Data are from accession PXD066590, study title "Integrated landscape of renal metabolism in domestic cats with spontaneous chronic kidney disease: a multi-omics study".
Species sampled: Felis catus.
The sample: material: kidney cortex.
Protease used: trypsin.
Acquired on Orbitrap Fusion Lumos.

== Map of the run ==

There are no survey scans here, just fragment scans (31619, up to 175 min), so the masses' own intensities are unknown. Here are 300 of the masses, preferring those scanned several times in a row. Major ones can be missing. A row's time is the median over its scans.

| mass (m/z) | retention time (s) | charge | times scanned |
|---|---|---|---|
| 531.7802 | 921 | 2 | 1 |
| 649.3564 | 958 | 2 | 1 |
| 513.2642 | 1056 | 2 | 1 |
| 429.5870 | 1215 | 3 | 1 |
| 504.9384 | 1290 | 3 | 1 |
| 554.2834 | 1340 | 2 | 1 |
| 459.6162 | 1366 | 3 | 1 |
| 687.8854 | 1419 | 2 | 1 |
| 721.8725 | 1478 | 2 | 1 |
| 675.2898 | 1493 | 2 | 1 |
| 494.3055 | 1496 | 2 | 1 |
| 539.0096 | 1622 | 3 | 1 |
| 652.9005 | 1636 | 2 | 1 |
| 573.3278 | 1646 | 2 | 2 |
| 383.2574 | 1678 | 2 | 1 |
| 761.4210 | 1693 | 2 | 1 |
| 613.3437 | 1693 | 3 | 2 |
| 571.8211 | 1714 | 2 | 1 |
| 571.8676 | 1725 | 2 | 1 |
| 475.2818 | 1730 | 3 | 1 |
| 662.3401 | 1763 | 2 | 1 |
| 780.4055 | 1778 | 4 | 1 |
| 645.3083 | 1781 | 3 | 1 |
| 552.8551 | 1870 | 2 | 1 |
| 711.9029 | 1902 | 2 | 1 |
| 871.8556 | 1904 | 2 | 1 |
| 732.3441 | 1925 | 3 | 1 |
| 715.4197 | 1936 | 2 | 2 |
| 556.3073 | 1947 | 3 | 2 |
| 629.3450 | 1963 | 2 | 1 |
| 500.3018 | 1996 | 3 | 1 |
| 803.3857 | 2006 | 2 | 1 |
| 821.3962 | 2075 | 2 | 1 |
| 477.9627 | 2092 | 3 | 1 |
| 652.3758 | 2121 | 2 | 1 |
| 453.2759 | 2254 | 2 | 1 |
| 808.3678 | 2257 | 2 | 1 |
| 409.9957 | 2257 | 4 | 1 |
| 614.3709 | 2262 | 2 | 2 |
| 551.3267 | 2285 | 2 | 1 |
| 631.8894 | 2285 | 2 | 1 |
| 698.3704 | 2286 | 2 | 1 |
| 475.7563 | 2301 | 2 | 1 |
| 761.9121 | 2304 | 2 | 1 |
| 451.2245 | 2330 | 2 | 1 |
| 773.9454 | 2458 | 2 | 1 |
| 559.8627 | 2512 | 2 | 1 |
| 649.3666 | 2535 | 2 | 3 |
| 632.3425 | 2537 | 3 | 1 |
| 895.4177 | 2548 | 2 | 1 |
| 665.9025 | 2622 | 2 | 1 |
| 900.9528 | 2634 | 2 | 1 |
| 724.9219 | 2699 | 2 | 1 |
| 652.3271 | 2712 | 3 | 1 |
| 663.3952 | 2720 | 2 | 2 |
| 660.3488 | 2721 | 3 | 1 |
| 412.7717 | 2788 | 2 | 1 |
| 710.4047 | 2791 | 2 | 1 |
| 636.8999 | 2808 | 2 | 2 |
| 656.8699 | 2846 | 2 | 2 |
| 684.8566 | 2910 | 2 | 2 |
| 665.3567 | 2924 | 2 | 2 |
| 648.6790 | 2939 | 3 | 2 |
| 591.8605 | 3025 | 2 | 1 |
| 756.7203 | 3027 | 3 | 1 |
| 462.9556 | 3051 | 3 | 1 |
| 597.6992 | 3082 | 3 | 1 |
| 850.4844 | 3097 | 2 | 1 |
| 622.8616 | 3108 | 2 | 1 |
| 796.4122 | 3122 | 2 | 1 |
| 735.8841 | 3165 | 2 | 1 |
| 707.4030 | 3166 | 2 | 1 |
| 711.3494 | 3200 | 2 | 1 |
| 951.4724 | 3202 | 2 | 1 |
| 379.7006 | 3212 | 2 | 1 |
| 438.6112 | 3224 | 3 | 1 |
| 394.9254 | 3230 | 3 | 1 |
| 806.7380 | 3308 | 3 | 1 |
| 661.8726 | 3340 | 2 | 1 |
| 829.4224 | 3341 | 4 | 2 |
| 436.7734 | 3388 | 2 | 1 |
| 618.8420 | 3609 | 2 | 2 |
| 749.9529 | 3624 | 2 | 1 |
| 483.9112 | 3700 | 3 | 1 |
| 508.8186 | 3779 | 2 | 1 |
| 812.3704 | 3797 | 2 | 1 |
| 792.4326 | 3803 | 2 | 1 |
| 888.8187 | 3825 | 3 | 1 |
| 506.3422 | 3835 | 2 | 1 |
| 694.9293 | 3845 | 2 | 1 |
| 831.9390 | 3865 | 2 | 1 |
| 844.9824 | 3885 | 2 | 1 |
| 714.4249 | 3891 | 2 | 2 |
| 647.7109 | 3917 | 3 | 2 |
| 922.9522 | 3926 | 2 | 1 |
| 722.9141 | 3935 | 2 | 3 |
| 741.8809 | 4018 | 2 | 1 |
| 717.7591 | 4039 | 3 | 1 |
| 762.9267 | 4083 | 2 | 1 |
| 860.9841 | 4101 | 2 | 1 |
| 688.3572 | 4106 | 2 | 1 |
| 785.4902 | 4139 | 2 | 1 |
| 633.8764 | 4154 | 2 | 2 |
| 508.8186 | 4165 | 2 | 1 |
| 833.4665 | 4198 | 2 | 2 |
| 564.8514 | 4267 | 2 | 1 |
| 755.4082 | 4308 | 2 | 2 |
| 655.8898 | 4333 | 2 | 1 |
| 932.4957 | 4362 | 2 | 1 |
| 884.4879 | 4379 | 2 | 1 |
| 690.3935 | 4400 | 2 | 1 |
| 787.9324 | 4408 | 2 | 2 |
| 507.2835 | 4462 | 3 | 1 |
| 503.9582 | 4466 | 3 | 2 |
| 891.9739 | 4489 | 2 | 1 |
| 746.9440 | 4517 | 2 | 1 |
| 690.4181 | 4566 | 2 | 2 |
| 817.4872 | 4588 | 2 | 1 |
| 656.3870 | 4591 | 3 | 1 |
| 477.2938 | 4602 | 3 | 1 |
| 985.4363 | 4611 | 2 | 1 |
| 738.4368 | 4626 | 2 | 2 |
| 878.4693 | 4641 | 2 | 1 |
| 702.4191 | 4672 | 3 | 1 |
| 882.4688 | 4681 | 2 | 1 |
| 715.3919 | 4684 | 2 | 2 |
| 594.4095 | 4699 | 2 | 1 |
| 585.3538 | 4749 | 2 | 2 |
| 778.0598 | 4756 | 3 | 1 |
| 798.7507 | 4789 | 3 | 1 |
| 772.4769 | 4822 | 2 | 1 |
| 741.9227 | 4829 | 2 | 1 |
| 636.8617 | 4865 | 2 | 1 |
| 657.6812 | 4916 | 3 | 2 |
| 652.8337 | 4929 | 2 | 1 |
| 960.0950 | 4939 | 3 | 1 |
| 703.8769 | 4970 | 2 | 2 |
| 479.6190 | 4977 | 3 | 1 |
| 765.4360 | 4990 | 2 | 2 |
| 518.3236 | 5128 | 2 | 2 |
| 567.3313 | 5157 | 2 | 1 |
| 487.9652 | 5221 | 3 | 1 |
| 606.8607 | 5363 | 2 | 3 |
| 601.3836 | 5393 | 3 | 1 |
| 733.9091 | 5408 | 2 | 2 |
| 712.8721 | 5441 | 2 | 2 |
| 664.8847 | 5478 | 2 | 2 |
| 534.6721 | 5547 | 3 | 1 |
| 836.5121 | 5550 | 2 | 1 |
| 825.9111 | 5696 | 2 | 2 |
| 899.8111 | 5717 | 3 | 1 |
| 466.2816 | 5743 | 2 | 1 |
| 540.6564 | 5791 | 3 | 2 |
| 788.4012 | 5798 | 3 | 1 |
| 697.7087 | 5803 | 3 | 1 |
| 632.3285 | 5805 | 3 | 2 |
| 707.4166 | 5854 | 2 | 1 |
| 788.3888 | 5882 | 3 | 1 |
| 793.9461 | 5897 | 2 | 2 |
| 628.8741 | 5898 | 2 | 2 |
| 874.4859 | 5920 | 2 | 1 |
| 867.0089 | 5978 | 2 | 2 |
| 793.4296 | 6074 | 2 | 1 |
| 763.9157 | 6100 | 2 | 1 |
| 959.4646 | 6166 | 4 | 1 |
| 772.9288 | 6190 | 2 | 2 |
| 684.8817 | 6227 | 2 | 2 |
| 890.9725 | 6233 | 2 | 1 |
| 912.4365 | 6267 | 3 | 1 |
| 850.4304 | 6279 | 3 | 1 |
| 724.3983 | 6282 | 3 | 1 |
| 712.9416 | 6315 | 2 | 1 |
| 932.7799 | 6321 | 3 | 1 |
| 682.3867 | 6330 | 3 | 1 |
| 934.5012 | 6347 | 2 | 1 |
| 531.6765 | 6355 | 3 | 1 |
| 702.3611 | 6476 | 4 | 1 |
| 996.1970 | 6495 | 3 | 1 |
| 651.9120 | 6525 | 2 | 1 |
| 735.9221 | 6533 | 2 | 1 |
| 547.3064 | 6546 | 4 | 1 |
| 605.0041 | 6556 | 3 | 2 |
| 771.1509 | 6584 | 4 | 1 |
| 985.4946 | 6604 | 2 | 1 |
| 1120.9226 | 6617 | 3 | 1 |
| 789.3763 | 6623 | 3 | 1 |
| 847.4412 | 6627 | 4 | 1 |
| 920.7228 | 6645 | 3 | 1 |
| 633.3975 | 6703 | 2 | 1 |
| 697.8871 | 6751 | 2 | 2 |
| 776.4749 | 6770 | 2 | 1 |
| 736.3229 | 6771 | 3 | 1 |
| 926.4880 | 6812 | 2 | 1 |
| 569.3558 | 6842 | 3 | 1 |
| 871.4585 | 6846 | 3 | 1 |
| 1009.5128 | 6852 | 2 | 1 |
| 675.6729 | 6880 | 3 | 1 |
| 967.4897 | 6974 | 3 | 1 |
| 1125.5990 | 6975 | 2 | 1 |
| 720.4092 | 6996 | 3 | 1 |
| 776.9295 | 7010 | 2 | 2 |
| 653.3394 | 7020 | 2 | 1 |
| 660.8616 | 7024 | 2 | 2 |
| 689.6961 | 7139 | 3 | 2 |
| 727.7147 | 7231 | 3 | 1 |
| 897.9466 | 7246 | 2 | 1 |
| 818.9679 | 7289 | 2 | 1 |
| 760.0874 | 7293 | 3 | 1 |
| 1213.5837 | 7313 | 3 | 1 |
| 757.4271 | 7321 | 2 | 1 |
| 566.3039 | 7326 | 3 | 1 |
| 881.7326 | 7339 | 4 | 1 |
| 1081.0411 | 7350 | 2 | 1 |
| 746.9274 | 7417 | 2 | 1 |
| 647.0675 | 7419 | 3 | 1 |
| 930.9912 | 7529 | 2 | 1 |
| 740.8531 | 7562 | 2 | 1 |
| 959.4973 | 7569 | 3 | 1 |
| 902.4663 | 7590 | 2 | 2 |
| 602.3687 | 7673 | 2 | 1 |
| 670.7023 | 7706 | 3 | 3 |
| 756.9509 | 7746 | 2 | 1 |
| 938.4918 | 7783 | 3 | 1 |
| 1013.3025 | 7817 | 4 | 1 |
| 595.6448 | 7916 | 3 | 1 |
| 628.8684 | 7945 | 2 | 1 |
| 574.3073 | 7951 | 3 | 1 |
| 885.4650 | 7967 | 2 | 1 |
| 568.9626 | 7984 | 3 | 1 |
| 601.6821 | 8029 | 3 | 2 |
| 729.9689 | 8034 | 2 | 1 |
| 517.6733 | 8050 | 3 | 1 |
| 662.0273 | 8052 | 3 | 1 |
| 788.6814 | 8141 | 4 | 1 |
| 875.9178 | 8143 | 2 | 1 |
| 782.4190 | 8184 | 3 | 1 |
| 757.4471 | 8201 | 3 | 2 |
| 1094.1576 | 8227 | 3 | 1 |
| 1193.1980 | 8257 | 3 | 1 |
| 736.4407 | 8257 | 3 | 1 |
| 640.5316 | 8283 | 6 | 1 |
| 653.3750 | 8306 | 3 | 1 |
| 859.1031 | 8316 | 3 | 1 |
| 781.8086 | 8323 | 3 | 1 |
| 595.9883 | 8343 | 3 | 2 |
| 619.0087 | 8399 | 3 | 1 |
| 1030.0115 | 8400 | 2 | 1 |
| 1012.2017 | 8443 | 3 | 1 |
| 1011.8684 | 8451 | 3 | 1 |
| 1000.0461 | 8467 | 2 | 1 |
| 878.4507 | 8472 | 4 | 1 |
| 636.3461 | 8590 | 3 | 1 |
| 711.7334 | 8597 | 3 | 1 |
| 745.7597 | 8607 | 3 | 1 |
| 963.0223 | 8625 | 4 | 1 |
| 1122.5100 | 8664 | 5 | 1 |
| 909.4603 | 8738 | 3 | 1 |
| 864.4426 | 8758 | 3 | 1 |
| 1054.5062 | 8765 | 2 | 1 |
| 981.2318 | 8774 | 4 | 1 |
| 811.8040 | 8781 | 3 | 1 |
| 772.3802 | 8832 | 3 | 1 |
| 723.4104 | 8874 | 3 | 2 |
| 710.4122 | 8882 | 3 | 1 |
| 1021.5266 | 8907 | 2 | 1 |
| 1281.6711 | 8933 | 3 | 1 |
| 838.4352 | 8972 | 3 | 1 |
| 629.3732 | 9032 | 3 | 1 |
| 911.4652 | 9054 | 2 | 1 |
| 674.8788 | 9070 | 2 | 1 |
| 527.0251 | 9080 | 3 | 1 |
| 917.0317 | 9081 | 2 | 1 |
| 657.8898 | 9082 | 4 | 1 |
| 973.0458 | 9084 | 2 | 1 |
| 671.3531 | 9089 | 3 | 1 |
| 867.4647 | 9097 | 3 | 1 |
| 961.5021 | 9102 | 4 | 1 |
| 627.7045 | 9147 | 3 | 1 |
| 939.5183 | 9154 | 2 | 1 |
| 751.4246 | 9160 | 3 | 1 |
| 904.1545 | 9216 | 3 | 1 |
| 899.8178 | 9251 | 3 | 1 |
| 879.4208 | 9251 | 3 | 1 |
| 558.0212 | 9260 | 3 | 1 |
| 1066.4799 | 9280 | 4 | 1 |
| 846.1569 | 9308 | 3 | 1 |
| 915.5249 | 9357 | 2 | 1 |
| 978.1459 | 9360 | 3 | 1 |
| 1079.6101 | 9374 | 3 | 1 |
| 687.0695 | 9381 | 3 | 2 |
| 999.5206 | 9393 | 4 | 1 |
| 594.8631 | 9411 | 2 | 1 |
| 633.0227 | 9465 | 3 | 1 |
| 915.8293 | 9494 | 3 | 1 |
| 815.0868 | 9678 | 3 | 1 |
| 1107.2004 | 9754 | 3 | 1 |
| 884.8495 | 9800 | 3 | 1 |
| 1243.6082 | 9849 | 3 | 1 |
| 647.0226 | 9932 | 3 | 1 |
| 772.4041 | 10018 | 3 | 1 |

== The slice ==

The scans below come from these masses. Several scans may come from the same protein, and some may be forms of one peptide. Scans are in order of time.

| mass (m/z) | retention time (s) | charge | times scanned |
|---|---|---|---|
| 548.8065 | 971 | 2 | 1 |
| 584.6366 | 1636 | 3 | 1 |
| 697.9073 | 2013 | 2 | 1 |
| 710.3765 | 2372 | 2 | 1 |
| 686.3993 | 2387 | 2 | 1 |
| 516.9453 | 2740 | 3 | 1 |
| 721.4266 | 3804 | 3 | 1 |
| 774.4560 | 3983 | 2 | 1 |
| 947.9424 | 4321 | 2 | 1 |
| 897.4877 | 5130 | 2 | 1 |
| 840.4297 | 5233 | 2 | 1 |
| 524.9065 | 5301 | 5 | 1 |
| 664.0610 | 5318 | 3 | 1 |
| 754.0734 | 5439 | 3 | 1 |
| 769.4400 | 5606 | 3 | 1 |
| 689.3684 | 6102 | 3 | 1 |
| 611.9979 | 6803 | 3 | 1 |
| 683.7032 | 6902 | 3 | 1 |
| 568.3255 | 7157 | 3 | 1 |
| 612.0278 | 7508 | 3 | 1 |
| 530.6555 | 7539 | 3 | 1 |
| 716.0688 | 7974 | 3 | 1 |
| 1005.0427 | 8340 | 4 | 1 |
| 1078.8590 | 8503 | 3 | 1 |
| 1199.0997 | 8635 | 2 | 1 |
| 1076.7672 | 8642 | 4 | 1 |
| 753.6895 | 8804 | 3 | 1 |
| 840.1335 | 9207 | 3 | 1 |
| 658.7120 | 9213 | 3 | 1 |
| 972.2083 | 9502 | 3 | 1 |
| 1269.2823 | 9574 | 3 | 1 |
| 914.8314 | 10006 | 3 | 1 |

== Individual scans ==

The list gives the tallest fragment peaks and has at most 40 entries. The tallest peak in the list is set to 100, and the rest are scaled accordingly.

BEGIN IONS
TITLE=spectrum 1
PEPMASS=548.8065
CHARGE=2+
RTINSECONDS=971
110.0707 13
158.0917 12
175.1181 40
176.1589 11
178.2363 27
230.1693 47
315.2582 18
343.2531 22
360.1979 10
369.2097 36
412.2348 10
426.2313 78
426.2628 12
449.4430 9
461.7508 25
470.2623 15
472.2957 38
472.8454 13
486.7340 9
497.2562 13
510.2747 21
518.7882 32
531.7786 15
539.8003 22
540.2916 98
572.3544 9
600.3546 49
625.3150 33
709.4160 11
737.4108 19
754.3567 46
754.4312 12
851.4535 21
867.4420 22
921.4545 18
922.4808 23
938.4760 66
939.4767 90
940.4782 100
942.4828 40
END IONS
Rank 1: [+229.1629]-IEQHNAR, very strong, 99%
Protein: Carbohydrate kinase PfkB domain-containing protein (KHK, A0ABI7XFM4)
Fragment ions: 110.0707 is Imm-H, 158.0917 is y1-NH3, 175.1181 is y1, 230.1693 is tag ion, 315.2582 is a1, 343.2531 is b1, 360.1979 is y3, 369.2097 is b4++, 426.2313 is b5++, 461.7508 is b6++, 472.2957 is b2, 497.2562 is y4, 539.8003 is prec-H2O++, 540.2916 is prec-NH3++, 572.3544 is a3, 600.3546 is b3, 625.3150 is y5, 709.4160 is a4, 737.4108 is b4, 754.3567 is y6, 851.4535 is b5

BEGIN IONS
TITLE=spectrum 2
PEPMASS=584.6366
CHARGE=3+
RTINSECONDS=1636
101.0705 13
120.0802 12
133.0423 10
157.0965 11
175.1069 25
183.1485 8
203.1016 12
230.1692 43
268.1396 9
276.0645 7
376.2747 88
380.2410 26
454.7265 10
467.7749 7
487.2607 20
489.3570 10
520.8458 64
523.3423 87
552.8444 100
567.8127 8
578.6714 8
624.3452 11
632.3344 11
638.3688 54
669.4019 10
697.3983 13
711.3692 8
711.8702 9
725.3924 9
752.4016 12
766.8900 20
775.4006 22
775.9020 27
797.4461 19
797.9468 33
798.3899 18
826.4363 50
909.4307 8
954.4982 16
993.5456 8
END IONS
Rank 1: TTQRPLEQC[+57.0215]DFK[+229.1629], very strong, 99%
Protein: Cathelicidin antimicrobial peptide C-terminal domain-containing protein (CAMP, A0ABI8AQL2)
Fragment ions: 101.0705 is Imm-Q, 120.0802 is Imm-F, 133.0423 is Imm-C(cam), 175.1069 is a2, 203.1016 is b2, 230.1692 is tag ion, 276.0645 is int C[+57.0215]D, 376.2747 is y1, 454.7265 is y5-H2O++, 487.2607 is b4, 523.3423 is y2, 638.3688 is y3, 669.4019 is a6, 697.3983 is b6, 711.3692 is y9++, 711.8702 is y9++ M+1, 766.8900 is y10-NH3++, 775.4006 is y10++, 775.9020 is y10++ M+1, 826.4363 is b7, 909.4307 is y5-NH3, 954.4982 is b8

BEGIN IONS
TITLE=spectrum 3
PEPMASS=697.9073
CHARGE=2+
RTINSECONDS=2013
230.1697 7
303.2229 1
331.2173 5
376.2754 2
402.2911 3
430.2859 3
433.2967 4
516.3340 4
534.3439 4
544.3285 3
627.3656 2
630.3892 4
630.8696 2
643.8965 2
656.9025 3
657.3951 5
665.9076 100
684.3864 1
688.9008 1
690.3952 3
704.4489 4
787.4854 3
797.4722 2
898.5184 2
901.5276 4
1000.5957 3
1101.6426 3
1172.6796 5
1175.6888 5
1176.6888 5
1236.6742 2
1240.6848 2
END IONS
Rank 1: [+229.1629]-TVNM[+15.9949]GLTGK[+229.1629], very strong, 99%
Protein: Acyl-CoA dehydrogenase family member 9 (ACAD9, A0ABI7WV79)
Fragment ions: 230.1697 is tag ion, 303.2229 is a1, 331.2173 is b1, 376.2754 is y1, 402.2911 is a2, 430.2859 is b2, 433.2967 is y2, 516.3340 is a3, 534.3439 is y3, 544.3285 is b3, 627.3656 is b4-CH4SO, 665.9076 is prec-CH4SO++, 684.3864 is b5-CH4SO, 688.9008 is prec-H2O++, 704.4489 is y5, 787.4854 is y6-CH4SO, 797.4722 is b6-CH4SO, 898.5184 is b7-CH4SO, 901.5276 is y7-CH4SO, 1000.5957 is y8-CH4SO

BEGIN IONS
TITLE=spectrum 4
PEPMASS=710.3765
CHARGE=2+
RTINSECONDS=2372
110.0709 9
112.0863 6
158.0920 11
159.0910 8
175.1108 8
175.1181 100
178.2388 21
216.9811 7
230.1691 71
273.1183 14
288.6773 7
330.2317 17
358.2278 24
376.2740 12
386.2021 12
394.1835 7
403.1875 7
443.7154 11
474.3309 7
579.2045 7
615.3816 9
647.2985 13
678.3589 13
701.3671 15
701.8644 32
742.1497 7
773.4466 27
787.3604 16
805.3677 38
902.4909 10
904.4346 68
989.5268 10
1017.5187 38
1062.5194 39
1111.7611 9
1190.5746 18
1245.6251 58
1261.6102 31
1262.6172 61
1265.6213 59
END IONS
Rank 1: [+229.1629]-QC[+57.0215]EGTVILDR, very strong, 99%
Protein: Cathelicidin antimicrobial peptide C-terminal domain-containing protein (CAMP, A0ABI8AQL2)
Fragment ions: 112.0863 is Imm-R-NH3, 158.0920 is y1-NH3, 175.1181 is y1, 230.1691 is tag ion, 273.1183 is y2-NH3, 330.2317 is a1, 358.2278 is b1, 386.2021 is y3-NH3, 615.3816 is y5, 647.2985 is b3, 701.3671 is prec-H2O++, 701.8644 is prec-NH3++, 773.4466 is y7, 787.3604 is b5-H2O, 805.3677 is b5, 902.4909 is y8, 904.4346 is b6, 989.5268 is a7, 1017.5187 is b7, 1062.5194 is y9, 1245.6251 is b9

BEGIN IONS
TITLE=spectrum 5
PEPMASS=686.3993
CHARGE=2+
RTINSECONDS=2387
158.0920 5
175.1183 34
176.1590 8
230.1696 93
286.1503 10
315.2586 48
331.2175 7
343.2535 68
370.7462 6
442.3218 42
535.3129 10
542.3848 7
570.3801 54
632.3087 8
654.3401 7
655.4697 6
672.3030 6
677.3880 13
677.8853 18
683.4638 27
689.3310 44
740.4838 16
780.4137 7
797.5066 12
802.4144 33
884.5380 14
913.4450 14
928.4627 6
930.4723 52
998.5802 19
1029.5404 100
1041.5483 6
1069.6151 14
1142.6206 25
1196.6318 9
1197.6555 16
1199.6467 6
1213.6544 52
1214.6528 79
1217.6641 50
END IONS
Rank 1: [+229.1629]-IVQIGGSNAQR, very strong, 99%
Protein: Tetratricopeptide repeat protein 38 (TTC38, A0ABI8A2M0)
Fragment ions: 158.0920 is y1-NH3, 175.1183 is y1, 230.1696 is tag ion, 286.1503 is y2-NH3, 315.2586 is a1, 343.2535 is b1, 442.3218 is b2, 542.3848 is a3, 570.3801 is b3, 632.3087 is y6, 655.4697 is a4, 672.3030 is y7-NH3, 677.3880 is prec-H2O++, 677.8853 is prec-NH3++, 683.4638 is b4, 689.3310 is y7, 740.4838 is b5, 797.5066 is b6, 802.4144 is y8, 884.5380 is b7, 913.4450 is y9-NH3, 930.4723 is y9, 998.5802 is b8, 1029.5404 is y10, 1069.6151 is b9

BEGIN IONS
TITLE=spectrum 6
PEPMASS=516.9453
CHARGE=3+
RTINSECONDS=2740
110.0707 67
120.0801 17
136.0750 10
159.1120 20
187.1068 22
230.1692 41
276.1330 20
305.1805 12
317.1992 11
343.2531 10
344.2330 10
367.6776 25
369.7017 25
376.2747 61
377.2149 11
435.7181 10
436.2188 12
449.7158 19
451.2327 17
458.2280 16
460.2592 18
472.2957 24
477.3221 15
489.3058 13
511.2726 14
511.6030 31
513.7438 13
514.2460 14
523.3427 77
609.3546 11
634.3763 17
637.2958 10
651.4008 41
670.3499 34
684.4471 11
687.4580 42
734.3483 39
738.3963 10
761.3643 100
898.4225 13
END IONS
Rank 1: [+229.1629]-TEWDHQFK[+229.1629], very strong, 99%
Protein: Alpha-mannosidase (MAN2A1, A0ABI7Y408)
Fragment ions: 110.0707 is Imm-H, 120.0801 is Imm-F, 230.1692 is tag ion, 276.1330 is int QF, 376.2747 is y1, 449.7158 is b5++, 460.2592 is b2, 511.2726 is prec-NH3+++, 513.7438 is b6++, 514.2460 is b6++ M+1, 523.3427 is y2, 634.3763 is y3-NH3, 651.4008 is y3, 761.3643 is b4, 898.4225 is b5

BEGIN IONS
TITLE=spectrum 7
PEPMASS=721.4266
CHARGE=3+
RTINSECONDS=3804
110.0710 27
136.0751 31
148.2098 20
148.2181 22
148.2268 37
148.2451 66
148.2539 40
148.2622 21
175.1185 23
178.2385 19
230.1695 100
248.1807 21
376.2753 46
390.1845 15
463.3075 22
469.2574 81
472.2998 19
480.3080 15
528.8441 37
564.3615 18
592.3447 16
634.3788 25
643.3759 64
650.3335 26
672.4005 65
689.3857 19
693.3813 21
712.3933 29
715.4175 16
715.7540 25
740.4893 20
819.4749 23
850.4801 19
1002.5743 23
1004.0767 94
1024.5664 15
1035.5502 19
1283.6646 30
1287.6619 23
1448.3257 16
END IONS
Rank 1: [+229.1629]-EGAK[+229.1629]VIATDINESK[+229.1629], very strong, 99%
Protein: Dehydrogenase/reductase SDR family member 6 (BDH2, A0ABI8A0G2)
Fragment ions: 230.1695 is tag ion, 376.2753 is y1, 463.3075 is y2, 469.2574 is b3-H2O, 472.2998 is b5++, 528.8441 is b6++, 564.3615 is b7++, 592.3447 is y3, 672.4005 is b9++, 715.4175 is prec-H2O+++, 715.7540 is prec-NH3+++, 819.4749 is y5, 850.4801 is b12++, 1035.5502 is y7

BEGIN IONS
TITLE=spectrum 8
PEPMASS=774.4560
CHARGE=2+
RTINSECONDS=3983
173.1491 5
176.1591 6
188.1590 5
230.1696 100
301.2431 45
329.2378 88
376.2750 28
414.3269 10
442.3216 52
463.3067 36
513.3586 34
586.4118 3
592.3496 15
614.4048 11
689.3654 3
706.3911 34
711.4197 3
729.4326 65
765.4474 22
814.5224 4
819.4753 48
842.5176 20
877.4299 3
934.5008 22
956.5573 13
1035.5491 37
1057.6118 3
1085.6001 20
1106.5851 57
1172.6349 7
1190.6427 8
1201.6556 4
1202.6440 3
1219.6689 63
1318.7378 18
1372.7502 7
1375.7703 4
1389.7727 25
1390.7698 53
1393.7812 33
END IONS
Compared with scan 7, the neutral mass is about 614.36 Da lighter. Shared peaks include scan 7's y1, y2, y3, y5 and y7.
Rank 1: [+229.1629]-VIATDINESK[+229.1629], very strong, 99%
Protein: Dehydrogenase/reductase SDR family member 6 (BDH2, A0ABI8A0G2)
Fragment ions: 230.1696 is tag ion, 301.2431 is a1, 329.2378 is b1, 376.2750 is y1, 414.3269 is a2, 442.3216 is b2, 463.3067 is y2, 513.3586 is b3, 586.4118 is a4, 592.3496 is y3, 614.4048 is b4, 689.3654 is y4-NH3, 706.3911 is y4, 711.4197 is b5-H2O, 729.4326 is b5, 765.4474 is prec-H2O++, 814.5224 is a6, 819.4753 is y5, 842.5176 is b6, 934.5008 is y6, 956.5573 is b7, 1035.5491 is y7, 1057.6118 is a8, 1085.6001 is b8, 1106.5851 is y8, 1172.6349 is b9, 1201.6556 is y9-H2O, 1202.6440 is y9-NH3, 1219.6689 is y9

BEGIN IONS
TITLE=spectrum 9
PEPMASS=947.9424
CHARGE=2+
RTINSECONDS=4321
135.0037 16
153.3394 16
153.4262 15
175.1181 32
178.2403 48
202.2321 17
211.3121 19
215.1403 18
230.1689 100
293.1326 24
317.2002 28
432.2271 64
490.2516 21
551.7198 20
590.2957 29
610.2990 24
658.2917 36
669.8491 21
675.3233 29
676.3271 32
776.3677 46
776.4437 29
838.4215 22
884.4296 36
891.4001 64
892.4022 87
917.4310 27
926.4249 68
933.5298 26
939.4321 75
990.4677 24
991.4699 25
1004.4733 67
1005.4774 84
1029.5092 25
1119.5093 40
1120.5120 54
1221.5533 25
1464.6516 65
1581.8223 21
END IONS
Rank 1: [+229.1629]-SDGTWDVETPQGSMR, very strong, 99%
Protein: Dimethylglycine dehydrogenase (DMGDH, A0ABI7YBQ1)
Fragment ions: 175.1181 is y1, 230.1689 is tag ion, 317.2002 is b1, 432.2271 is b2, 590.2957 is b4, 658.2917 is y6-NH3, 675.3233 is y6, 776.3677 is b5, 891.4001 is b6, 939.4321 is prec-NH3++, 990.4677 is b7, 991.4699 is b7 M+1, 1004.4733 is y9, 1005.4774 is y9 M+1, 1119.5093 is b8, 1120.5120 is b8 M+1

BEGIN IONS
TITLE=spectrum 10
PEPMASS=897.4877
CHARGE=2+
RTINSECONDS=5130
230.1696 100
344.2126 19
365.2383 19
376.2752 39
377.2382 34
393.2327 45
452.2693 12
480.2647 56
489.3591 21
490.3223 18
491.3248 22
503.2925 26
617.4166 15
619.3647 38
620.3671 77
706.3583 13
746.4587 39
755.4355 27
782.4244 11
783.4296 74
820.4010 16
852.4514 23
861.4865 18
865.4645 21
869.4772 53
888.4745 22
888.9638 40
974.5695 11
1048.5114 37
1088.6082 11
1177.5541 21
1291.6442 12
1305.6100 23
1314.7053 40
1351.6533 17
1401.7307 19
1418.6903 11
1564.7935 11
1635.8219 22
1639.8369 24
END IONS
Rank 1: [+229.1629]-YSPENLDEQIK[+229.1629], very strong, 99%
Protein: Acyl-CoA dehydrogenase family member 9 (ACAD9, A0ABI7WV79)
Fragment ions: 230.1696 is tag ion, 365.2383 is a1, 376.2752 is y1, 393.2327 is b1, 452.2693 is a2, 480.2647 is b2, 489.3591 is y2, 617.4166 is y3, 706.3583 is b4, 746.4587 is y4, 820.4010 is b5, 861.4865 is y5, 888.4745 is prec-H2O++, 888.9638 is prec-NH3++, 974.5695 is y6, 1048.5114 is b7, 1088.6082 is y7, 1177.5541 is b8, 1305.6100 is b9, 1314.7053 is y9, 1401.7307 is y10, 1418.6903 is b10

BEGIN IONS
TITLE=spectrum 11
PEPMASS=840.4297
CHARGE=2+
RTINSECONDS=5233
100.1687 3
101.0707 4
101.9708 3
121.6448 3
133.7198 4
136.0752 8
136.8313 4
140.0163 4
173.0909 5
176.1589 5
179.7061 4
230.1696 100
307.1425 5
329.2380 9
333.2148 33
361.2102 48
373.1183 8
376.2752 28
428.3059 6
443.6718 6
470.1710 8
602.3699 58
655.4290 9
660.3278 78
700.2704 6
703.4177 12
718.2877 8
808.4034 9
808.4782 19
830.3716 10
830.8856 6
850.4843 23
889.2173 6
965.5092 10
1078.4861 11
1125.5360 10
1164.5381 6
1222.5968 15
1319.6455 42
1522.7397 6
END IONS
Rank 1: [+229.1629]-MPPC[+57.0215]DFTPEK[+229.1629], very strong, 99%
Protein: Prolactin receptor (PRLR, A0ABI7XZK8)
Fragment ions: 230.1696 is tag ion, 333.2148 is a1, 361.2102 is b1, 373.1183 is int PC[+57.0215]D, 376.2752 is y1, 470.1710 is int PPC[+57.0215]D, 602.3699 is y3, 660.3278 is y9++, 703.4177 is y4, 718.2877 is int PPC[+57.0215]DFT, 830.3716 is b5, 850.4843 is y5, 965.5092 is y6, 1078.4861 is b7, 1125.5360 is y7, 1222.5968 is y8, 1319.6455 is y9

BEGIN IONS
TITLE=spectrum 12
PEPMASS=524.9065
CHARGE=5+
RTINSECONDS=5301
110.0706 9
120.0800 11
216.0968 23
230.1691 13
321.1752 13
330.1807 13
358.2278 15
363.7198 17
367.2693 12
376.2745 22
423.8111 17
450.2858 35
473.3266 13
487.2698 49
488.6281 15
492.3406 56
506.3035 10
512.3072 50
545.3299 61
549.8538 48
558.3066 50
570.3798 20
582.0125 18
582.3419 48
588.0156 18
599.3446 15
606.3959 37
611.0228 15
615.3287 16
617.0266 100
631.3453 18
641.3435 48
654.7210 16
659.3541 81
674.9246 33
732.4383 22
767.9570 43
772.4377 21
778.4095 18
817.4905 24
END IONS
Rank 1: [+229.1629]-QEATLSQVADHLDHIK[+229.1629]K[+229.1629], very strong, 99%
Protein: Dipeptidase (DPEP1, A0ABI7VQ74)
Fragment ions: 110.0706 is Imm-H, 216.0968 is int SQ, 230.1691 is tag ion, 358.2278 is b1, 367.2693 is y2++, 376.2745 is y1, 423.8111 is y3++, 450.2858 is y7+++, 487.2698 is b2, 488.6281 is y8+++, 492.3406 is y4++, 512.3072 is y9+++, 545.3299 is y10+++, 549.8538 is y5++, 558.3066 is b3, 588.0156 is y11+++, 606.3959 is y6++, 617.0266 is y12+++, 641.3435 is b4-H2O, 654.7210 is y13+++, 659.3541 is b4, 674.9246 is y7++, 732.4383 is y8++, 767.9570 is y9++, 772.4377 is b5, 817.4905 is y10++

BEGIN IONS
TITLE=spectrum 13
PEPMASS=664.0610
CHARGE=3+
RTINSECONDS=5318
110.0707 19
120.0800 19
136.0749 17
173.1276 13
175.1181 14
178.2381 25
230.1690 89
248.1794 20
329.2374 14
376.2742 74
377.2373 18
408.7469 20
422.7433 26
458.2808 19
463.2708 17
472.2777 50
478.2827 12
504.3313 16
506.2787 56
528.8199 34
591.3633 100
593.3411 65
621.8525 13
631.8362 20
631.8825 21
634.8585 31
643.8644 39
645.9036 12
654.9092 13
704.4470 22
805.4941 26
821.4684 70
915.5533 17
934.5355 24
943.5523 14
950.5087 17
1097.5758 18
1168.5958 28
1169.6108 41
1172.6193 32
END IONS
Rank 1: [+229.1629]-RGNVSTVIETISQK[+229.1629], very strong, 99%
Protein: Acyl-CoA dehydrogenase family member 9 (ACAD9, A0ABI7WV79)
Fragment ions: 230.1690 is tag ion, 376.2742 is y1, 422.7433 is b6++, 463.2708 is b7-H2O++, 472.2777 is b7++, 504.3313 is y2, 528.8199 is b8++, 591.3633 is y3, 593.3411 is b9++, 634.8585 is b10-H2O++, 643.8644 is b10++, 704.4470 is y4, 805.4941 is y5, 915.5533 is a7, 934.5355 is y6, 943.5523 is b7

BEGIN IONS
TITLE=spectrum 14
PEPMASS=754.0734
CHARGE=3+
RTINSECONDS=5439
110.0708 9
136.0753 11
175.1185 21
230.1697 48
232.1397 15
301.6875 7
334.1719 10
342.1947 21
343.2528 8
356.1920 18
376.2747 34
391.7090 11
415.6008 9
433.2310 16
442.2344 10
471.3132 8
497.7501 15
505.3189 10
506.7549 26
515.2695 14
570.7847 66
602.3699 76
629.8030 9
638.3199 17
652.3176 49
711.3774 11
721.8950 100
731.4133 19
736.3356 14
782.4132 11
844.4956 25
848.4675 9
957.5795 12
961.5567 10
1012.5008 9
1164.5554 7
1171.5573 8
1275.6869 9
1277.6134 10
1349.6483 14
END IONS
Rank 1: [+229.1629]-TGWHATEQYIIEPEK[+229.1629], very strong, 99%
Protein: Dimethylglycine dehydrogenase (DMGDH, A0ABI7YBQ1)
Fragment ions: 110.0708 is Imm-H, 136.0753 is Imm-Y, 230.1697 is tag ion, 301.6875 is y3++, 356.1920 is b4++, 376.2747 is y1, 391.7090 is b5++, 433.2310 is b6-H2O++, 442.2344 is b6++, 497.7501 is b7-H2O++, 505.3189 is y2, 506.7549 is b7++, 570.7847 is b8++, 602.3699 is y3, 652.3176 is b9++, 711.3774 is b4, 731.4133 is y4, 782.4132 is b5, 844.4956 is y5, 957.5795 is y6, 1012.5008 is b7

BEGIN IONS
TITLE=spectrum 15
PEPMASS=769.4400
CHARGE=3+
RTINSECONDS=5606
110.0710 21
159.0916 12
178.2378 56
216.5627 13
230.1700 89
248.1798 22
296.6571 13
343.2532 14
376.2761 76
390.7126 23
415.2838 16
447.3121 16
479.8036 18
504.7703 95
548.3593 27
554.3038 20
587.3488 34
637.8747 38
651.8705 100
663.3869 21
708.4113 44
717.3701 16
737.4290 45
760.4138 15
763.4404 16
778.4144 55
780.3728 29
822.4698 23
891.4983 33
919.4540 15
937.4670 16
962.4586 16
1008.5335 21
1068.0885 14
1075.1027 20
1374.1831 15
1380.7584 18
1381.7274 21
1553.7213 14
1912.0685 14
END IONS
Rank 1: [+229.1629]-K[+229.1629]LEETNELLDDTAK[+229.1629], very strong, 99%
Protein: SH3 domain-containing protein (MIA3, A0ABI7W3I9)
Fragment ions: 230.1700 is tag ion, 376.2761 is y1, 415.2838 is b3++, 447.3121 is y2, 479.8036 is b4++, 548.3593 is y3, 587.3488 is b6++, 651.8705 is b7++, 663.3869 is y4, 708.4113 is b8++, 763.4404 is prec-H2O+++, 778.4144 is y5, 822.4698 is b10++, 891.4983 is y6

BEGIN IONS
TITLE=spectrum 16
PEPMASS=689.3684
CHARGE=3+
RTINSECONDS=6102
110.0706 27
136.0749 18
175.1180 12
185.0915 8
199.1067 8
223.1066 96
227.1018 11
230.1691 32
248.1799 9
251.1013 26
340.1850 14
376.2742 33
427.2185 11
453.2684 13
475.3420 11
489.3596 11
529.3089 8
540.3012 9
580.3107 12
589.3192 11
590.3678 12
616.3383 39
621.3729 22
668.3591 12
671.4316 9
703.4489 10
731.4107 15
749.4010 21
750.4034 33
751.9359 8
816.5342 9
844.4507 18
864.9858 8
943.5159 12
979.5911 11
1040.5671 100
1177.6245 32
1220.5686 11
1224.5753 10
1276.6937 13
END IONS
Rank 1: SYSPELIVHPVLDSPSAVR, very strong, 99%
Protein: ATP-dependent (S)-NAD(P)H-hydrate dehydratase (CARKD, A0ABI7WHA6)
Fragment ions: 110.0706 is Imm-H, 136.0749 is Imm-Y, 175.1180 is y1, 185.0915 is int SP, 199.1067 is int PE-CO, 223.1066 is a2, 227.1018 is int PE, 251.1013 is b2, 340.1850 is int PEL, 427.2185 is int SPEL, 453.2684 is int PELI, 529.3089 is y5, 580.3107 is y11-H2O++, 589.3192 is y11++, 616.3383 is y6, 668.3591 is b12++, 751.9359 is y14++, 844.4507 is y8, 864.9858 is y16++, 943.5159 is y9, 1040.5671 is y10, 1177.6245 is y11, 1276.6937 is y12

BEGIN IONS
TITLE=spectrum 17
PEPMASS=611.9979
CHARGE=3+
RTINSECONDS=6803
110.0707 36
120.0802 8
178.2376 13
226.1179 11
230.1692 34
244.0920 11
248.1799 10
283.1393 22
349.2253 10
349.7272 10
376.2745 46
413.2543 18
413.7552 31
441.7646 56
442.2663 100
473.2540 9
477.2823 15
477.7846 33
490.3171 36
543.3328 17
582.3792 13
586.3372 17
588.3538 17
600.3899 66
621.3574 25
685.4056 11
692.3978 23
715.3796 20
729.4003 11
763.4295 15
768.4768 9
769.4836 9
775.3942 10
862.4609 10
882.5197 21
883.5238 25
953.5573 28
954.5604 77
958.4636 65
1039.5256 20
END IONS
Rank 1: [+229.1629]-ENLEQDIAAMNK[+229.1629], very strong, 99%
Protein: Dynamin-type G domain-containing protein (MFN2, A0ABI8AIN0)
Fragment ions: 230.1692 is tag ion, 376.2745 is y1, 473.2540 is b2, 490.3171 is y2, 586.3372 is b3, 621.3574 is y3, 692.3978 is y4, 715.3796 is b4, 763.4295 is y5, 958.4636 is b6

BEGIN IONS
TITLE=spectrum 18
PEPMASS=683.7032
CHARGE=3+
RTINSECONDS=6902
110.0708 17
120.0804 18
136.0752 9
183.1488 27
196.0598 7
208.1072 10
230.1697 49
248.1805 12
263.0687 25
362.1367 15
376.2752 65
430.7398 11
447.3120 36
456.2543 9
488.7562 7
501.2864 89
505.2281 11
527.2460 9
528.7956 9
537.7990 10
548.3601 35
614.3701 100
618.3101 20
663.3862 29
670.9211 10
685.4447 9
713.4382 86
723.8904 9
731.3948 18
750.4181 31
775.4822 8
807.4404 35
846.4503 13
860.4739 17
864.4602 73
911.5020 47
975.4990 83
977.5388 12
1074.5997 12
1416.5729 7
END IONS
Rank 1: [+229.1629]-GVDIVM[+15.9949]DPLGGSDTAK[+229.1629], very strong, 99%
Protein: Enoyl reductase (ER) domain-containing protein (VAT1, A0ABI7WPM1)
Fragment ions: 230.1697 is tag ion, 263.0687 is int M[+15.9949]D, 362.1367 is int VM[+15.9949]D, 376.2752 is y1, 447.3120 is y2, 501.2864 is b3, 527.2460 is int PLGGSD, 528.7956 is y9-H2O++, 537.7990 is y9++, 548.3601 is y3, 614.3701 is b4, 663.3862 is y4, 685.4447 is a5, 713.4382 is b5, 750.4181 is y5, 807.4404 is y6, 846.4503 is y7-H2O, 860.4739 is b6, 864.4602 is y7, 911.5020 is b7-CH4SO, 975.4990 is b7, 977.5388 is y8, 1074.5997 is y9

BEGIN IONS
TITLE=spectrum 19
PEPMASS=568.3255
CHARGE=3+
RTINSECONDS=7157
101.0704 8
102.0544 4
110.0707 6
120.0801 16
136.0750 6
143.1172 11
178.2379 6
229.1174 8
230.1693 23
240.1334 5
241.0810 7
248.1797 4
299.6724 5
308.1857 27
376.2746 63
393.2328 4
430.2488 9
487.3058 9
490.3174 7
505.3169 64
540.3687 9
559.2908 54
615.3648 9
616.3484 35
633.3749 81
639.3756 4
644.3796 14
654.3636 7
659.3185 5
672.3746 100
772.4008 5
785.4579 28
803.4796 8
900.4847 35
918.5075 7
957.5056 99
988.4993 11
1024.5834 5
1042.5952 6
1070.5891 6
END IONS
Rank 1: [+229.1629]-AEELLDGIQEK[+229.1629], very strong, 99%
Protein: N-acetylneuraminate lyase (NPL, A0ABI7WEC0)
Fragment ions: 101.0704 is Imm-Q, 102.0544 is Imm-E, 229.1174 is int LD, 230.1693 is tag ion, 308.1857 is y3-H2O++, 376.2746 is y1, 430.2488 is b2, 487.3058 is y2-H2O, 505.3169 is y2, 559.2908 is b3, 615.3648 is y3-H2O, 616.3484 is y3-NH3, 633.3749 is y3, 644.3796 is a4, 654.3636 is b4-H2O, 672.3746 is b4, 785.4579 is b5, 803.4796 is y5, 900.4847 is b6, 918.5075 is y6, 957.5056 is b7, 1042.5952 is a8, 1070.5891 is b8

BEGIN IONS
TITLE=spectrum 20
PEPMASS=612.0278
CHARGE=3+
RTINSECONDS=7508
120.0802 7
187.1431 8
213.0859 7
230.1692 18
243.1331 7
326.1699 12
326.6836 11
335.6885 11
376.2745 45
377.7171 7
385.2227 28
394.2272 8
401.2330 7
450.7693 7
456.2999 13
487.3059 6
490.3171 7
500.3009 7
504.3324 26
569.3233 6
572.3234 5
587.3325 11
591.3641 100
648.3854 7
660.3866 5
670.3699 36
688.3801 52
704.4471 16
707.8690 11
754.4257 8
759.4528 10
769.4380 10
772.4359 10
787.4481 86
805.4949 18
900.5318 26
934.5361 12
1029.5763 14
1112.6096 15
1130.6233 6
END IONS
Relative to scan 13, this peptide measures about 156.10 Da lighter. Recurring here: scan 13's y1, y2, y3, y4, y5 and y6. Shifted by that mass: scan 13's b7 to 787.4481 (b6 here).
Rank 1: [+229.1629]-GNVSTVIETISQK[+229.1629], very strong, 99%
Protein: Acyl-CoA dehydrogenase family member 9 (ACAD9, A0ABI7WV79)
Fragment ions: 230.1692 is tag ion, 243.1331 is int IE, 376.2745 is y1, 401.2330 is b2, 487.3059 is y2-NH3, 500.3009 is b3, 504.3324 is y2, 569.3233 is b4-H2O, 587.3325 is b4, 591.3641 is y3, 660.3866 is a5, 670.3699 is b5-H2O, 688.3801 is b5, 704.4471 is y4, 759.4528 is a6, 769.4380 is b6-H2O, 787.4481 is b6, 805.4949 is y5, 900.5318 is b7, 934.5361 is y6, 1029.5763 is b8, 1112.6096 is b9-H2O, 1130.6233 is b9

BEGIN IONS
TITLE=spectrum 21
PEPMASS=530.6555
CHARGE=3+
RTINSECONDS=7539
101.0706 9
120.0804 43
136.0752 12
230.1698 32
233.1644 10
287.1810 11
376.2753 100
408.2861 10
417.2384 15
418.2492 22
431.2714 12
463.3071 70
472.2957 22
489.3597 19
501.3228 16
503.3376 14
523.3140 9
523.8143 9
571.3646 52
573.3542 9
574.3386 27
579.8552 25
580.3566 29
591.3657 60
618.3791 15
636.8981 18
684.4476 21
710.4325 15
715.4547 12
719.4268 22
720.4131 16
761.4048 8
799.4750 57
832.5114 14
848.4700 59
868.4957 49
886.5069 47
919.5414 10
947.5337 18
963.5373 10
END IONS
Rank 1: [+229.1629]-IEVLDSLQSK[+229.1629], very strong, 99%
Protein: Dynamin-type G domain-containing protein (MFN2, A0ABI8AIN0)
Fragment ions: 101.0706 is Imm-Q, 230.1698 is tag ion, 287.1810 is y3-H2O++, 376.2753 is y1, 463.3071 is y2, 472.2957 is b2, 571.3646 is b3, 573.3542 is y3-H2O, 574.3386 is y3-NH3, 591.3657 is y3, 684.4476 is b4, 799.4750 is b5, 868.4957 is b6-H2O, 886.5069 is b6

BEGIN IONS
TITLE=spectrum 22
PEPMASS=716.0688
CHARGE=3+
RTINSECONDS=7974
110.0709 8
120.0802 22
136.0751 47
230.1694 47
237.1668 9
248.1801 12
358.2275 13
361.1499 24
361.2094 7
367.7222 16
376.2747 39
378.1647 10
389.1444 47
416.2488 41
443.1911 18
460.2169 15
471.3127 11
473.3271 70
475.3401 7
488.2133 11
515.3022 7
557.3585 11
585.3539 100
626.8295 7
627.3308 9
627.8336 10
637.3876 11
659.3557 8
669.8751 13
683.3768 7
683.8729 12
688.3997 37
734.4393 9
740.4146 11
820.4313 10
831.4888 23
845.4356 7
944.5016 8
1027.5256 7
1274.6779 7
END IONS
Rank 1: [+229.1629]-VQDSWVTNGVPPGFGK[+229.1629], moderate, 75%
Protein: Dimethylglycine dehydrogenase (DMGDH, A0ABI7YBQ1), if the peptide is right
Fragment ions: 120.0802 is Imm-F, 230.1694 is tag ion, 367.7222 is y5++, 376.2747 is y1, 389.1444 is int DSW, 416.2488 is y6++, 488.2133 is int DSWV, 637.3876 is y4, 659.3557 is b4, 734.4393 is y5, 831.4888 is y6, 845.4356 is b5, 944.5016 is b6

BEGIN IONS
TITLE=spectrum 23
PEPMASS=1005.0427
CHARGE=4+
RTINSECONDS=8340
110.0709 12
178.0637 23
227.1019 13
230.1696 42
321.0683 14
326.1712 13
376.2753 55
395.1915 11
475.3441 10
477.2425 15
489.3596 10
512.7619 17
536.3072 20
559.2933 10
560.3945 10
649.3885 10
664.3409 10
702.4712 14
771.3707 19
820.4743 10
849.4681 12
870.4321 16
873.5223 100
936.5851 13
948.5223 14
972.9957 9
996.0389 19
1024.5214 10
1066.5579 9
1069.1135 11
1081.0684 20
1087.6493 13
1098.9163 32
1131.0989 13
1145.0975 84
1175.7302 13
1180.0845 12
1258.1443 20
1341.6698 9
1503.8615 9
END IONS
Rank 1: [+229.1629]-EAEPDVTAEAVPGRPVAELQPEVSEVTLPSEALK[+229.1629] picked at isotope +1, strong, 90%
Protein: Mitochondrial proton/calcium exchanger protein (LETM1, A0ABI7YK53)
Fragment ions: 227.1019 is int EP, 230.1696 is tag ion, 326.1712 is int PEV, 376.2753 is y1, 489.3596 is y2, 559.2933 is b3, 560.3945 is y3, 771.3707 is b5, 870.4321 is b6, 873.5223 is y6, 1024.5214 is b18++, 1081.0684 is b19++, 1087.6493 is y8, 1145.0975 is b20++, 1258.1443 is b22++, 1341.6698 is b11

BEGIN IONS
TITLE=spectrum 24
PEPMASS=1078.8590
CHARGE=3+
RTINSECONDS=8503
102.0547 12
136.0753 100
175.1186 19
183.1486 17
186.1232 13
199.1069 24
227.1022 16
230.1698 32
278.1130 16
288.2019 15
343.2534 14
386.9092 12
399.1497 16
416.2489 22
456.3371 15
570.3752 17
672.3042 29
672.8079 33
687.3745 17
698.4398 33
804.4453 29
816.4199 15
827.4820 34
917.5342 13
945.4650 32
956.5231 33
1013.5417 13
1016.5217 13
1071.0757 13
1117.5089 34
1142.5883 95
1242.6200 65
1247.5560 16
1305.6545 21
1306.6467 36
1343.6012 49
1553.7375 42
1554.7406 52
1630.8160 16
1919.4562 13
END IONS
Rank 1: [+229.1629]-LLNQEEGEYYNVPIPEGDEEGNVELR, very strong, 99%
Protein: Protein kinase C (PRKCA, A0ABI7X0T1)
Fragment ions: 102.0547 is Imm-E, 136.0753 is Imm-Y, 175.1186 is y1, 199.1069 is int PE-CO, 227.1022 is int PE, 230.1698 is tag ion, 278.1130 is int YN, 288.2019 is y2, 343.2534 is b1, 399.1497 is int PEGD, 456.3371 is b2, 570.3752 is b3, 672.3042 is y12++, 672.8079 is y12++ M+1, 687.3745 is y6, 698.4398 is b4, 816.4199 is y7, 827.4820 is b5, 945.4650 is y8, 956.5231 is b6, 1013.5417 is b7, 1117.5089 is y10, 1142.5883 is b8, 1305.6545 is b9, 1343.6012 is y12, 1553.7375 is y14, 1554.7406 is y14 M+1

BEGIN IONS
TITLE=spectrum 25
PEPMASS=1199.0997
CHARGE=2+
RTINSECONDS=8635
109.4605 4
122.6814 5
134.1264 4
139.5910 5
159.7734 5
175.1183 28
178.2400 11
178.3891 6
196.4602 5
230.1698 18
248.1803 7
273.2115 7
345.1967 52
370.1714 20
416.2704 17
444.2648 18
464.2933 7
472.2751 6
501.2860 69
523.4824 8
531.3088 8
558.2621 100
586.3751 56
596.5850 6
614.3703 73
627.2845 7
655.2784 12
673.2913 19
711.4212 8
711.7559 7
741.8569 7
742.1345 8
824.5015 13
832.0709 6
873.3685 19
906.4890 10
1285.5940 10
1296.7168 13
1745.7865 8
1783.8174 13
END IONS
Rank 1: [+229.1629]-DVGLPLC[+57.0215]QALVEAEN[+0.9840]GNPDR, very strong, 99%
Protein: Tetratricopeptide repeat protein 38 (TTC38, A0ABI8A2M0)
Fragment ions: 175.1183 is y1, 230.1698 is tag ion, 345.1967 is b1, 370.1714 is y3-NH3, 416.2704 is a2, 444.2648 is b2, 501.2860 is b3, 558.2621 is y5, 586.3751 is a4, 614.3703 is b4, 655.2784 is y6-H2O, 673.2913 is y6, 711.4212 is b5, 824.5015 is b6, 873.3685 is y8, 1285.5940 is y12, 1296.7168 is b10, 1783.8174 is y16

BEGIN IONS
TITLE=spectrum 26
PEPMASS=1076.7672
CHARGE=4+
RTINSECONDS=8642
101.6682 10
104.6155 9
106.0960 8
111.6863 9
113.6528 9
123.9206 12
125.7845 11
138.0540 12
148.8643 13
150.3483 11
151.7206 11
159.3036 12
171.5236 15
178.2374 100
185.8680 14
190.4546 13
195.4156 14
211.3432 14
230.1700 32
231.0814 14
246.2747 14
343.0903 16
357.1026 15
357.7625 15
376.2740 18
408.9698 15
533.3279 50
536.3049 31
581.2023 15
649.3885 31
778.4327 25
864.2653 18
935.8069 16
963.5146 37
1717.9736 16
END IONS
Rank 1: [+229.1629]-GFVPTGESSYDAGDENYK[+229.1629]DADEC[+57.0215]LLFGQEIC[+57.0215]K[+229.1629] picked at isotope +2, weak, 55%
Protein: Latent transforming growth factor beta binding protein 1 (LTBP1, A0ABI7WTN2), if the peptide is right
Fragment ions: 230.1700 is tag ion, 376.2740 is y1, 533.3279 is b3, 536.3049 is y2, 649.3885 is y3, 778.4327 is y4, 963.5146 is y6

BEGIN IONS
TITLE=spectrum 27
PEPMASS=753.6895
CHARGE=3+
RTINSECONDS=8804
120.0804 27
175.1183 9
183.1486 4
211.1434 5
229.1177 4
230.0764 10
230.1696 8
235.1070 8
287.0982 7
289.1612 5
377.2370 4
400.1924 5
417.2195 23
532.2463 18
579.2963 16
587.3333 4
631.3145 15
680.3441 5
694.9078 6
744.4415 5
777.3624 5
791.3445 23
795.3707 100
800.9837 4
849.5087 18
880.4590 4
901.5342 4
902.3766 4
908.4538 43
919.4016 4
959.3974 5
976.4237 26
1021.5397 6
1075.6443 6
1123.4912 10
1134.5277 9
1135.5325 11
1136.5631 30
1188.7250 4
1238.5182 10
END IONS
Rank 1: [+229.1629]-FSDTDLLDFGQC[+57.0215]VDQNR, very strong, 99%
Protein: N-acetylneuraminate lyase (NPL, A0ABI7WEC0)
Fragment ions: 120.0804 is Imm-F, 175.1183 is y1, 229.1177 is int DL, 230.1696 is tag ion, 289.1612 is y2, 377.2370 is b1, 400.1924 is y3-NH3, 417.2195 is y3, 532.2463 is y4, 579.2963 is b3, 631.3145 is y5, 680.3441 is b4, 777.3624 is b5-H2O, 791.3445 is y6, 795.3707 is b5, 880.4590 is a6, 902.3766 is y7-NH3, 908.4538 is b6, 919.4016 is y7, 959.3974 is y8-NH3, 976.4237 is y8, 1021.5397 is b7, 1123.4912 is y9, 1136.5631 is b8, 1238.5182 is y10

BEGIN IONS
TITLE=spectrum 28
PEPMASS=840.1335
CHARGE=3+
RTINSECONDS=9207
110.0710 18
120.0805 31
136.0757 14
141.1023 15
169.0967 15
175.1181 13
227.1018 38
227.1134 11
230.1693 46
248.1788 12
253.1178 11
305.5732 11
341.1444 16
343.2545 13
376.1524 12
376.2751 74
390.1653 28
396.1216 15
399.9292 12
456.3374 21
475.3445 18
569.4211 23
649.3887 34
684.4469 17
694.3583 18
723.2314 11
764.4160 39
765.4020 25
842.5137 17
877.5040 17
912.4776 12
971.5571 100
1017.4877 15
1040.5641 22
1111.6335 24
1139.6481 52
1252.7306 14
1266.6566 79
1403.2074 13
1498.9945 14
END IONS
Rank 1: not identified

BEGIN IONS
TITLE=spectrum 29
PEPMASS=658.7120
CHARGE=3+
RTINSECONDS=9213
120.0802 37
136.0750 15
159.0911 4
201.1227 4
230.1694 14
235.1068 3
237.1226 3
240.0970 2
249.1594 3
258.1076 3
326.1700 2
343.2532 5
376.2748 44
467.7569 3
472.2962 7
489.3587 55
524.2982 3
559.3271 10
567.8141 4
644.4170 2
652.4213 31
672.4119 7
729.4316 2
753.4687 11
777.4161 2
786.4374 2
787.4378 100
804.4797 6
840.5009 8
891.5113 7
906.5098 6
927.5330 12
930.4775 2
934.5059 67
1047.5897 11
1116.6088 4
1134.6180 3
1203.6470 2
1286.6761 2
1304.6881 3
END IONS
Rank 1: [+229.1629]-LESLDFLSSTYLK[+229.1629], very strong, 99%
Protein: N-acetylneuraminate lyase (NPL, A0ABI7WEC0)
Fragment ions: 120.0802 is Imm-F, 136.0750 is Imm-Y, 201.1227 is int SL, 230.1694 is tag ion, 343.2532 is b1, 376.2748 is y1, 472.2962 is b2, 489.3587 is y2, 559.3271 is b3, 644.4170 is a4, 652.4213 is y3, 672.4119 is b4, 753.4687 is y4, 787.4378 is b5, 840.5009 is y5, 906.5098 is a6, 927.5330 is y6, 934.5059 is b6, 1047.5897 is b7, 1116.6088 is b8-H2O, 1134.6180 is b8, 1203.6470 is b9-H2O, 1304.6881 is b10-H2O

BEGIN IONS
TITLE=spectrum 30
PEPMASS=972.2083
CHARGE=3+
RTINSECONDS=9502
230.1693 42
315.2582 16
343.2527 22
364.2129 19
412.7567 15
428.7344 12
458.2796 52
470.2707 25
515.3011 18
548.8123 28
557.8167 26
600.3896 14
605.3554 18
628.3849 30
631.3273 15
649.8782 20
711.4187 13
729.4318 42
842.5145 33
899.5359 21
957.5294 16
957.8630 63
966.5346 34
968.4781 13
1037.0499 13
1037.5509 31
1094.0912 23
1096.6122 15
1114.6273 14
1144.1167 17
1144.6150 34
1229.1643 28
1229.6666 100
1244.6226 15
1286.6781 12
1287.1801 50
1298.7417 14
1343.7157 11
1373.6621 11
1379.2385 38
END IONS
Rank 1: [+229.1629]-IDGITIGQSLAIIEYLEETRPTPR, very strong, 99%
Protein: maleylacetoacetate isomerase (GSTZ1, A0ABI7ZNH4)
Fragment ions: 230.1693 is tag ion, 315.2582 is a1, 343.2527 is b1, 364.2129 is y6++, 428.7344 is y7++, 458.2796 is b2, 470.2707 is y4, 515.3011 is b3, 600.3896 is a4, 628.3849 is b4, 631.3273 is y10++, 711.4187 is b5-H2O, 729.4318 is b5, 842.5145 is b6, 899.5359 is b7, 966.5346 is prec-NH3+++, 968.4781 is y8-NH3, 1037.0499 is y18++, 1037.5509 is y18++ M+1, 1096.6122 is b9-H2O, 1114.6273 is b9, 1144.1167 is y20++, 1144.6150 is y20++ M+1, 1229.1643 is y22++, 1244.6226 is y10-NH3, 1286.6781 is y23++, 1298.7417 is b11, 1373.6621 is y11-NH3

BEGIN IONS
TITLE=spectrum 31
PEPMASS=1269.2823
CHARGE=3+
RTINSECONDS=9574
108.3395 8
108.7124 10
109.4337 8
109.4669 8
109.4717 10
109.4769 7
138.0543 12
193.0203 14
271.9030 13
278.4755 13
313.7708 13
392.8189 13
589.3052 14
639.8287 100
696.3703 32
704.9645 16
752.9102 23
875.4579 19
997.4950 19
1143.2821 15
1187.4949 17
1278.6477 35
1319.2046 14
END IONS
Rank 1: [+229.1629]-REDSVALYDIIMNAGQEEGIDNFGTYAMNALR, weak, 60%
Protein: Dimethylglycine dehydrogenase (DMGDH, A0ABI7YBQ1), if the peptide is right
Fragment ions: 639.8287 is b9++, 696.3703 is b10++, 752.9102 is b11++, 875.4579 is b13++, 1278.6477 is b9

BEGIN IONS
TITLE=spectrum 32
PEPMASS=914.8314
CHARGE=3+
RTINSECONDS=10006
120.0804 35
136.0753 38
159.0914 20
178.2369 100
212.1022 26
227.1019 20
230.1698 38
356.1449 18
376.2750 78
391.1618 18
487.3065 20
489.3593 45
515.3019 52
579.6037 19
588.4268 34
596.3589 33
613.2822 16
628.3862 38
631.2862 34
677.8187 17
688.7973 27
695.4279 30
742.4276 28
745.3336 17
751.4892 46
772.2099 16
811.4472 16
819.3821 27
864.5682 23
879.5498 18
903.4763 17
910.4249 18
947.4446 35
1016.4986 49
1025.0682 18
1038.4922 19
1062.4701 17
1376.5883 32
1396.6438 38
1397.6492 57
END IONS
Rank 1: [+229.1629]-DC[+57.0215]SNLQDQADILYLLYVIK[+229.1629], very strong, 99%
Protein: Phosphorylase b kinase regulatory subunit (PHKA2, A0ABI7VY37)
Fragment ions: 136.0753 is Imm-Y, 230.1698 is tag ion, 376.2750 is y1, 489.3593 is y2, 588.4268 is y3, 751.4892 is y4, 819.3821 is b5, 864.5682 is y5, 947.4446 is b6, 1062.4701 is b7, 1376.5883 is b10

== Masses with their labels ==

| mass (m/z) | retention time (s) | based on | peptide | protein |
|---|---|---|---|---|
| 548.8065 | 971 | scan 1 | [+229.1629]-IEQHNAR | KHK |
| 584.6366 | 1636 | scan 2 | TTQRPLEQC[+57.0215]DFK[+229.1629] | CAMP |
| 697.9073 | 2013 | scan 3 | [+229.1629]-TVNM[+15.9949]GLTGK[+229.1629] | ACAD9 |
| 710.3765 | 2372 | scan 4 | [+229.1629]-QC[+57.0215]EGTVILDR | CAMP |
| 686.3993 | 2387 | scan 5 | [+229.1629]-IVQIGGSNAQR | TTC38 |
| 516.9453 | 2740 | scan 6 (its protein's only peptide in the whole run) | [+229.1629]-TEWDHQFK[+229.1629] | MAN2A1 (rests on one peptide) |
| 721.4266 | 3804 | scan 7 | [+229.1629]-EGAK[+229.1629]VIATDINESK[+229.1629] | BDH2 |
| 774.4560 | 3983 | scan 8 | [+229.1629]-VIATDINESK[+229.1629] | BDH2 |
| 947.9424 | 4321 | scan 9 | [+229.1629]-SDGTWDVETPQGSMR | DMGDH |
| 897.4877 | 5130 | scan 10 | [+229.1629]-YSPENLDEQIK[+229.1629] | ACAD9 |
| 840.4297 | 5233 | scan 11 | [+229.1629]-MPPC[+57.0215]DFTPEK[+229.1629] | PRLR |
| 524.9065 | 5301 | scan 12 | [+229.1629]-QEATLSQVADHLDHIK[+229.1629]K[+229.1629] | DPEP1 |
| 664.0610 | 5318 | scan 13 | [+229.1629]-RGNVSTVIETISQK[+229.1629] | ACAD9 |
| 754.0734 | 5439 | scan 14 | [+229.1629]-TGWHATEQYIIEPEK[+229.1629] | DMGDH |
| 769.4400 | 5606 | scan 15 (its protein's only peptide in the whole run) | [+229.1629]-K[+229.1629]LEETNELLDDTAK[+229.1629] | MIA3 (rests on one peptide) |
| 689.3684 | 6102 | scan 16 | SYSPELIVHPVLDSPSAVR | CARKD |
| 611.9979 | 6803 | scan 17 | [+229.1629]-ENLEQDIAAMNK[+229.1629] | MFN2 |
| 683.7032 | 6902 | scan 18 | [+229.1629]-GVDIVM[+15.9949]DPLGGSDTAK[+229.1629] | VAT1 |
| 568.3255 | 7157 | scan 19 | [+229.1629]-AEELLDGIQEK[+229.1629] | NPL |
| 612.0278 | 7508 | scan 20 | [+229.1629]-GNVSTVIETISQK[+229.1629] | ACAD9 |
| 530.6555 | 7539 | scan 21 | [+229.1629]-IEVLDSLQSK[+229.1629] | MFN2 |
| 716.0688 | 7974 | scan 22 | [+229.1629]-VQDSWVTNGVPPGFGK[+229.1629] (uncertain) | DMGDH, if the peptide is right |
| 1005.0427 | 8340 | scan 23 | [+229.1629]-EAEPDVTAEAVPGRPVAELQPEVSEVTLPSEALK[+229.1629] picked at isotope +1 | LETM1 |
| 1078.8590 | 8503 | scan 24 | [+229.1629]-LLNQEEGEYYNVPIPEGDEEGNVELR | PRKCA |
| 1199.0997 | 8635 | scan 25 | [+229.1629]-DVGLPLC[+57.0215]QALVEAEN[+0.9840]GNPDR | TTC38 |
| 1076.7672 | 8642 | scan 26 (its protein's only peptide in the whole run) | [+229.1629]-GFVPTGESSYDAGDENYK[+229.1629]DADEC[+57.0215]LLFGQEIC[+57.0215]K[+229.1629] picked at isotope +2 (uncertain) | LTBP1, if the peptide is right (rests on one peptide) |
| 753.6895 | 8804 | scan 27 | [+229.1629]-FSDTDLLDFGQC[+57.0215]VDQNR | NPL |
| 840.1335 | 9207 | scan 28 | unlabelled | - |
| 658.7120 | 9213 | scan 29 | [+229.1629]-LESLDFLSSTYLK[+229.1629] | NPL |
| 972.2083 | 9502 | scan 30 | [+229.1629]-IDGITIGQSLAIIEYLEETRPTPR | GSTZ1 |
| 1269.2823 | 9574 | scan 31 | [+229.1629]-REDSVALYDIIMNAGQEEGIDNFGTYAMNALR (uncertain) | DMGDH, if the peptide is right |
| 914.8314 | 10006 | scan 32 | [+229.1629]-DC[+57.0215]SNLQDQADILYLLYVIK[+229.1629] | PHKA2 |

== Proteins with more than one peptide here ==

- Scans 2 and 4: 2 peptides of Cathelicidin antimicrobial peptide C-terminal domain-containing protein (CAMP, A0ABI8AQL2). These scans cover residues 121-132 and 139-148 of its 204 residues.
- Scans 3, 10, 13 and 20: 4 peptides of Acyl-CoA dehydrogenase family member 9 (ACAD9, A0ABI7WV79). These scans cover residues 457-470, 478-486 and 589-599 of its 621 residues.
- Scans 5 and 25: 2 peptides of Tetratricopeptide repeat protein 38 (TTC38, A0ABI8A2M0). These scans cover residues 334-353 and 365-375 of its 429 residues.
- Scans 7 and 8: 2 peptides of Dehydrogenase/reductase SDR family member 6 (BDH2, A0ABI8A0G2). These scans cover residues 30-43 of its 242 residues.
- Scans 9 and 14: 2 peptides of Dimethylglycine dehydrogenase (DMGDH, A0ABI7YBQ1). These scans cover residues 152-166 and 224-238 of its 864 residues. Scans 22 and 31 may belong here too.
- Scans 17 and 21: 2 peptides of Dynamin-type G domain-containing protein (MFN2, A0ABI8AIN0). These scans cover residues 720-731 and 733-742 of its 769 residues.
- Scans 19, 27 and 29: 3 peptides of N-acetylneuraminate lyase (NPL, A0ABI7WEC0). These scans cover residues 155-165, 174-190 and 300-312 of its 320 residues.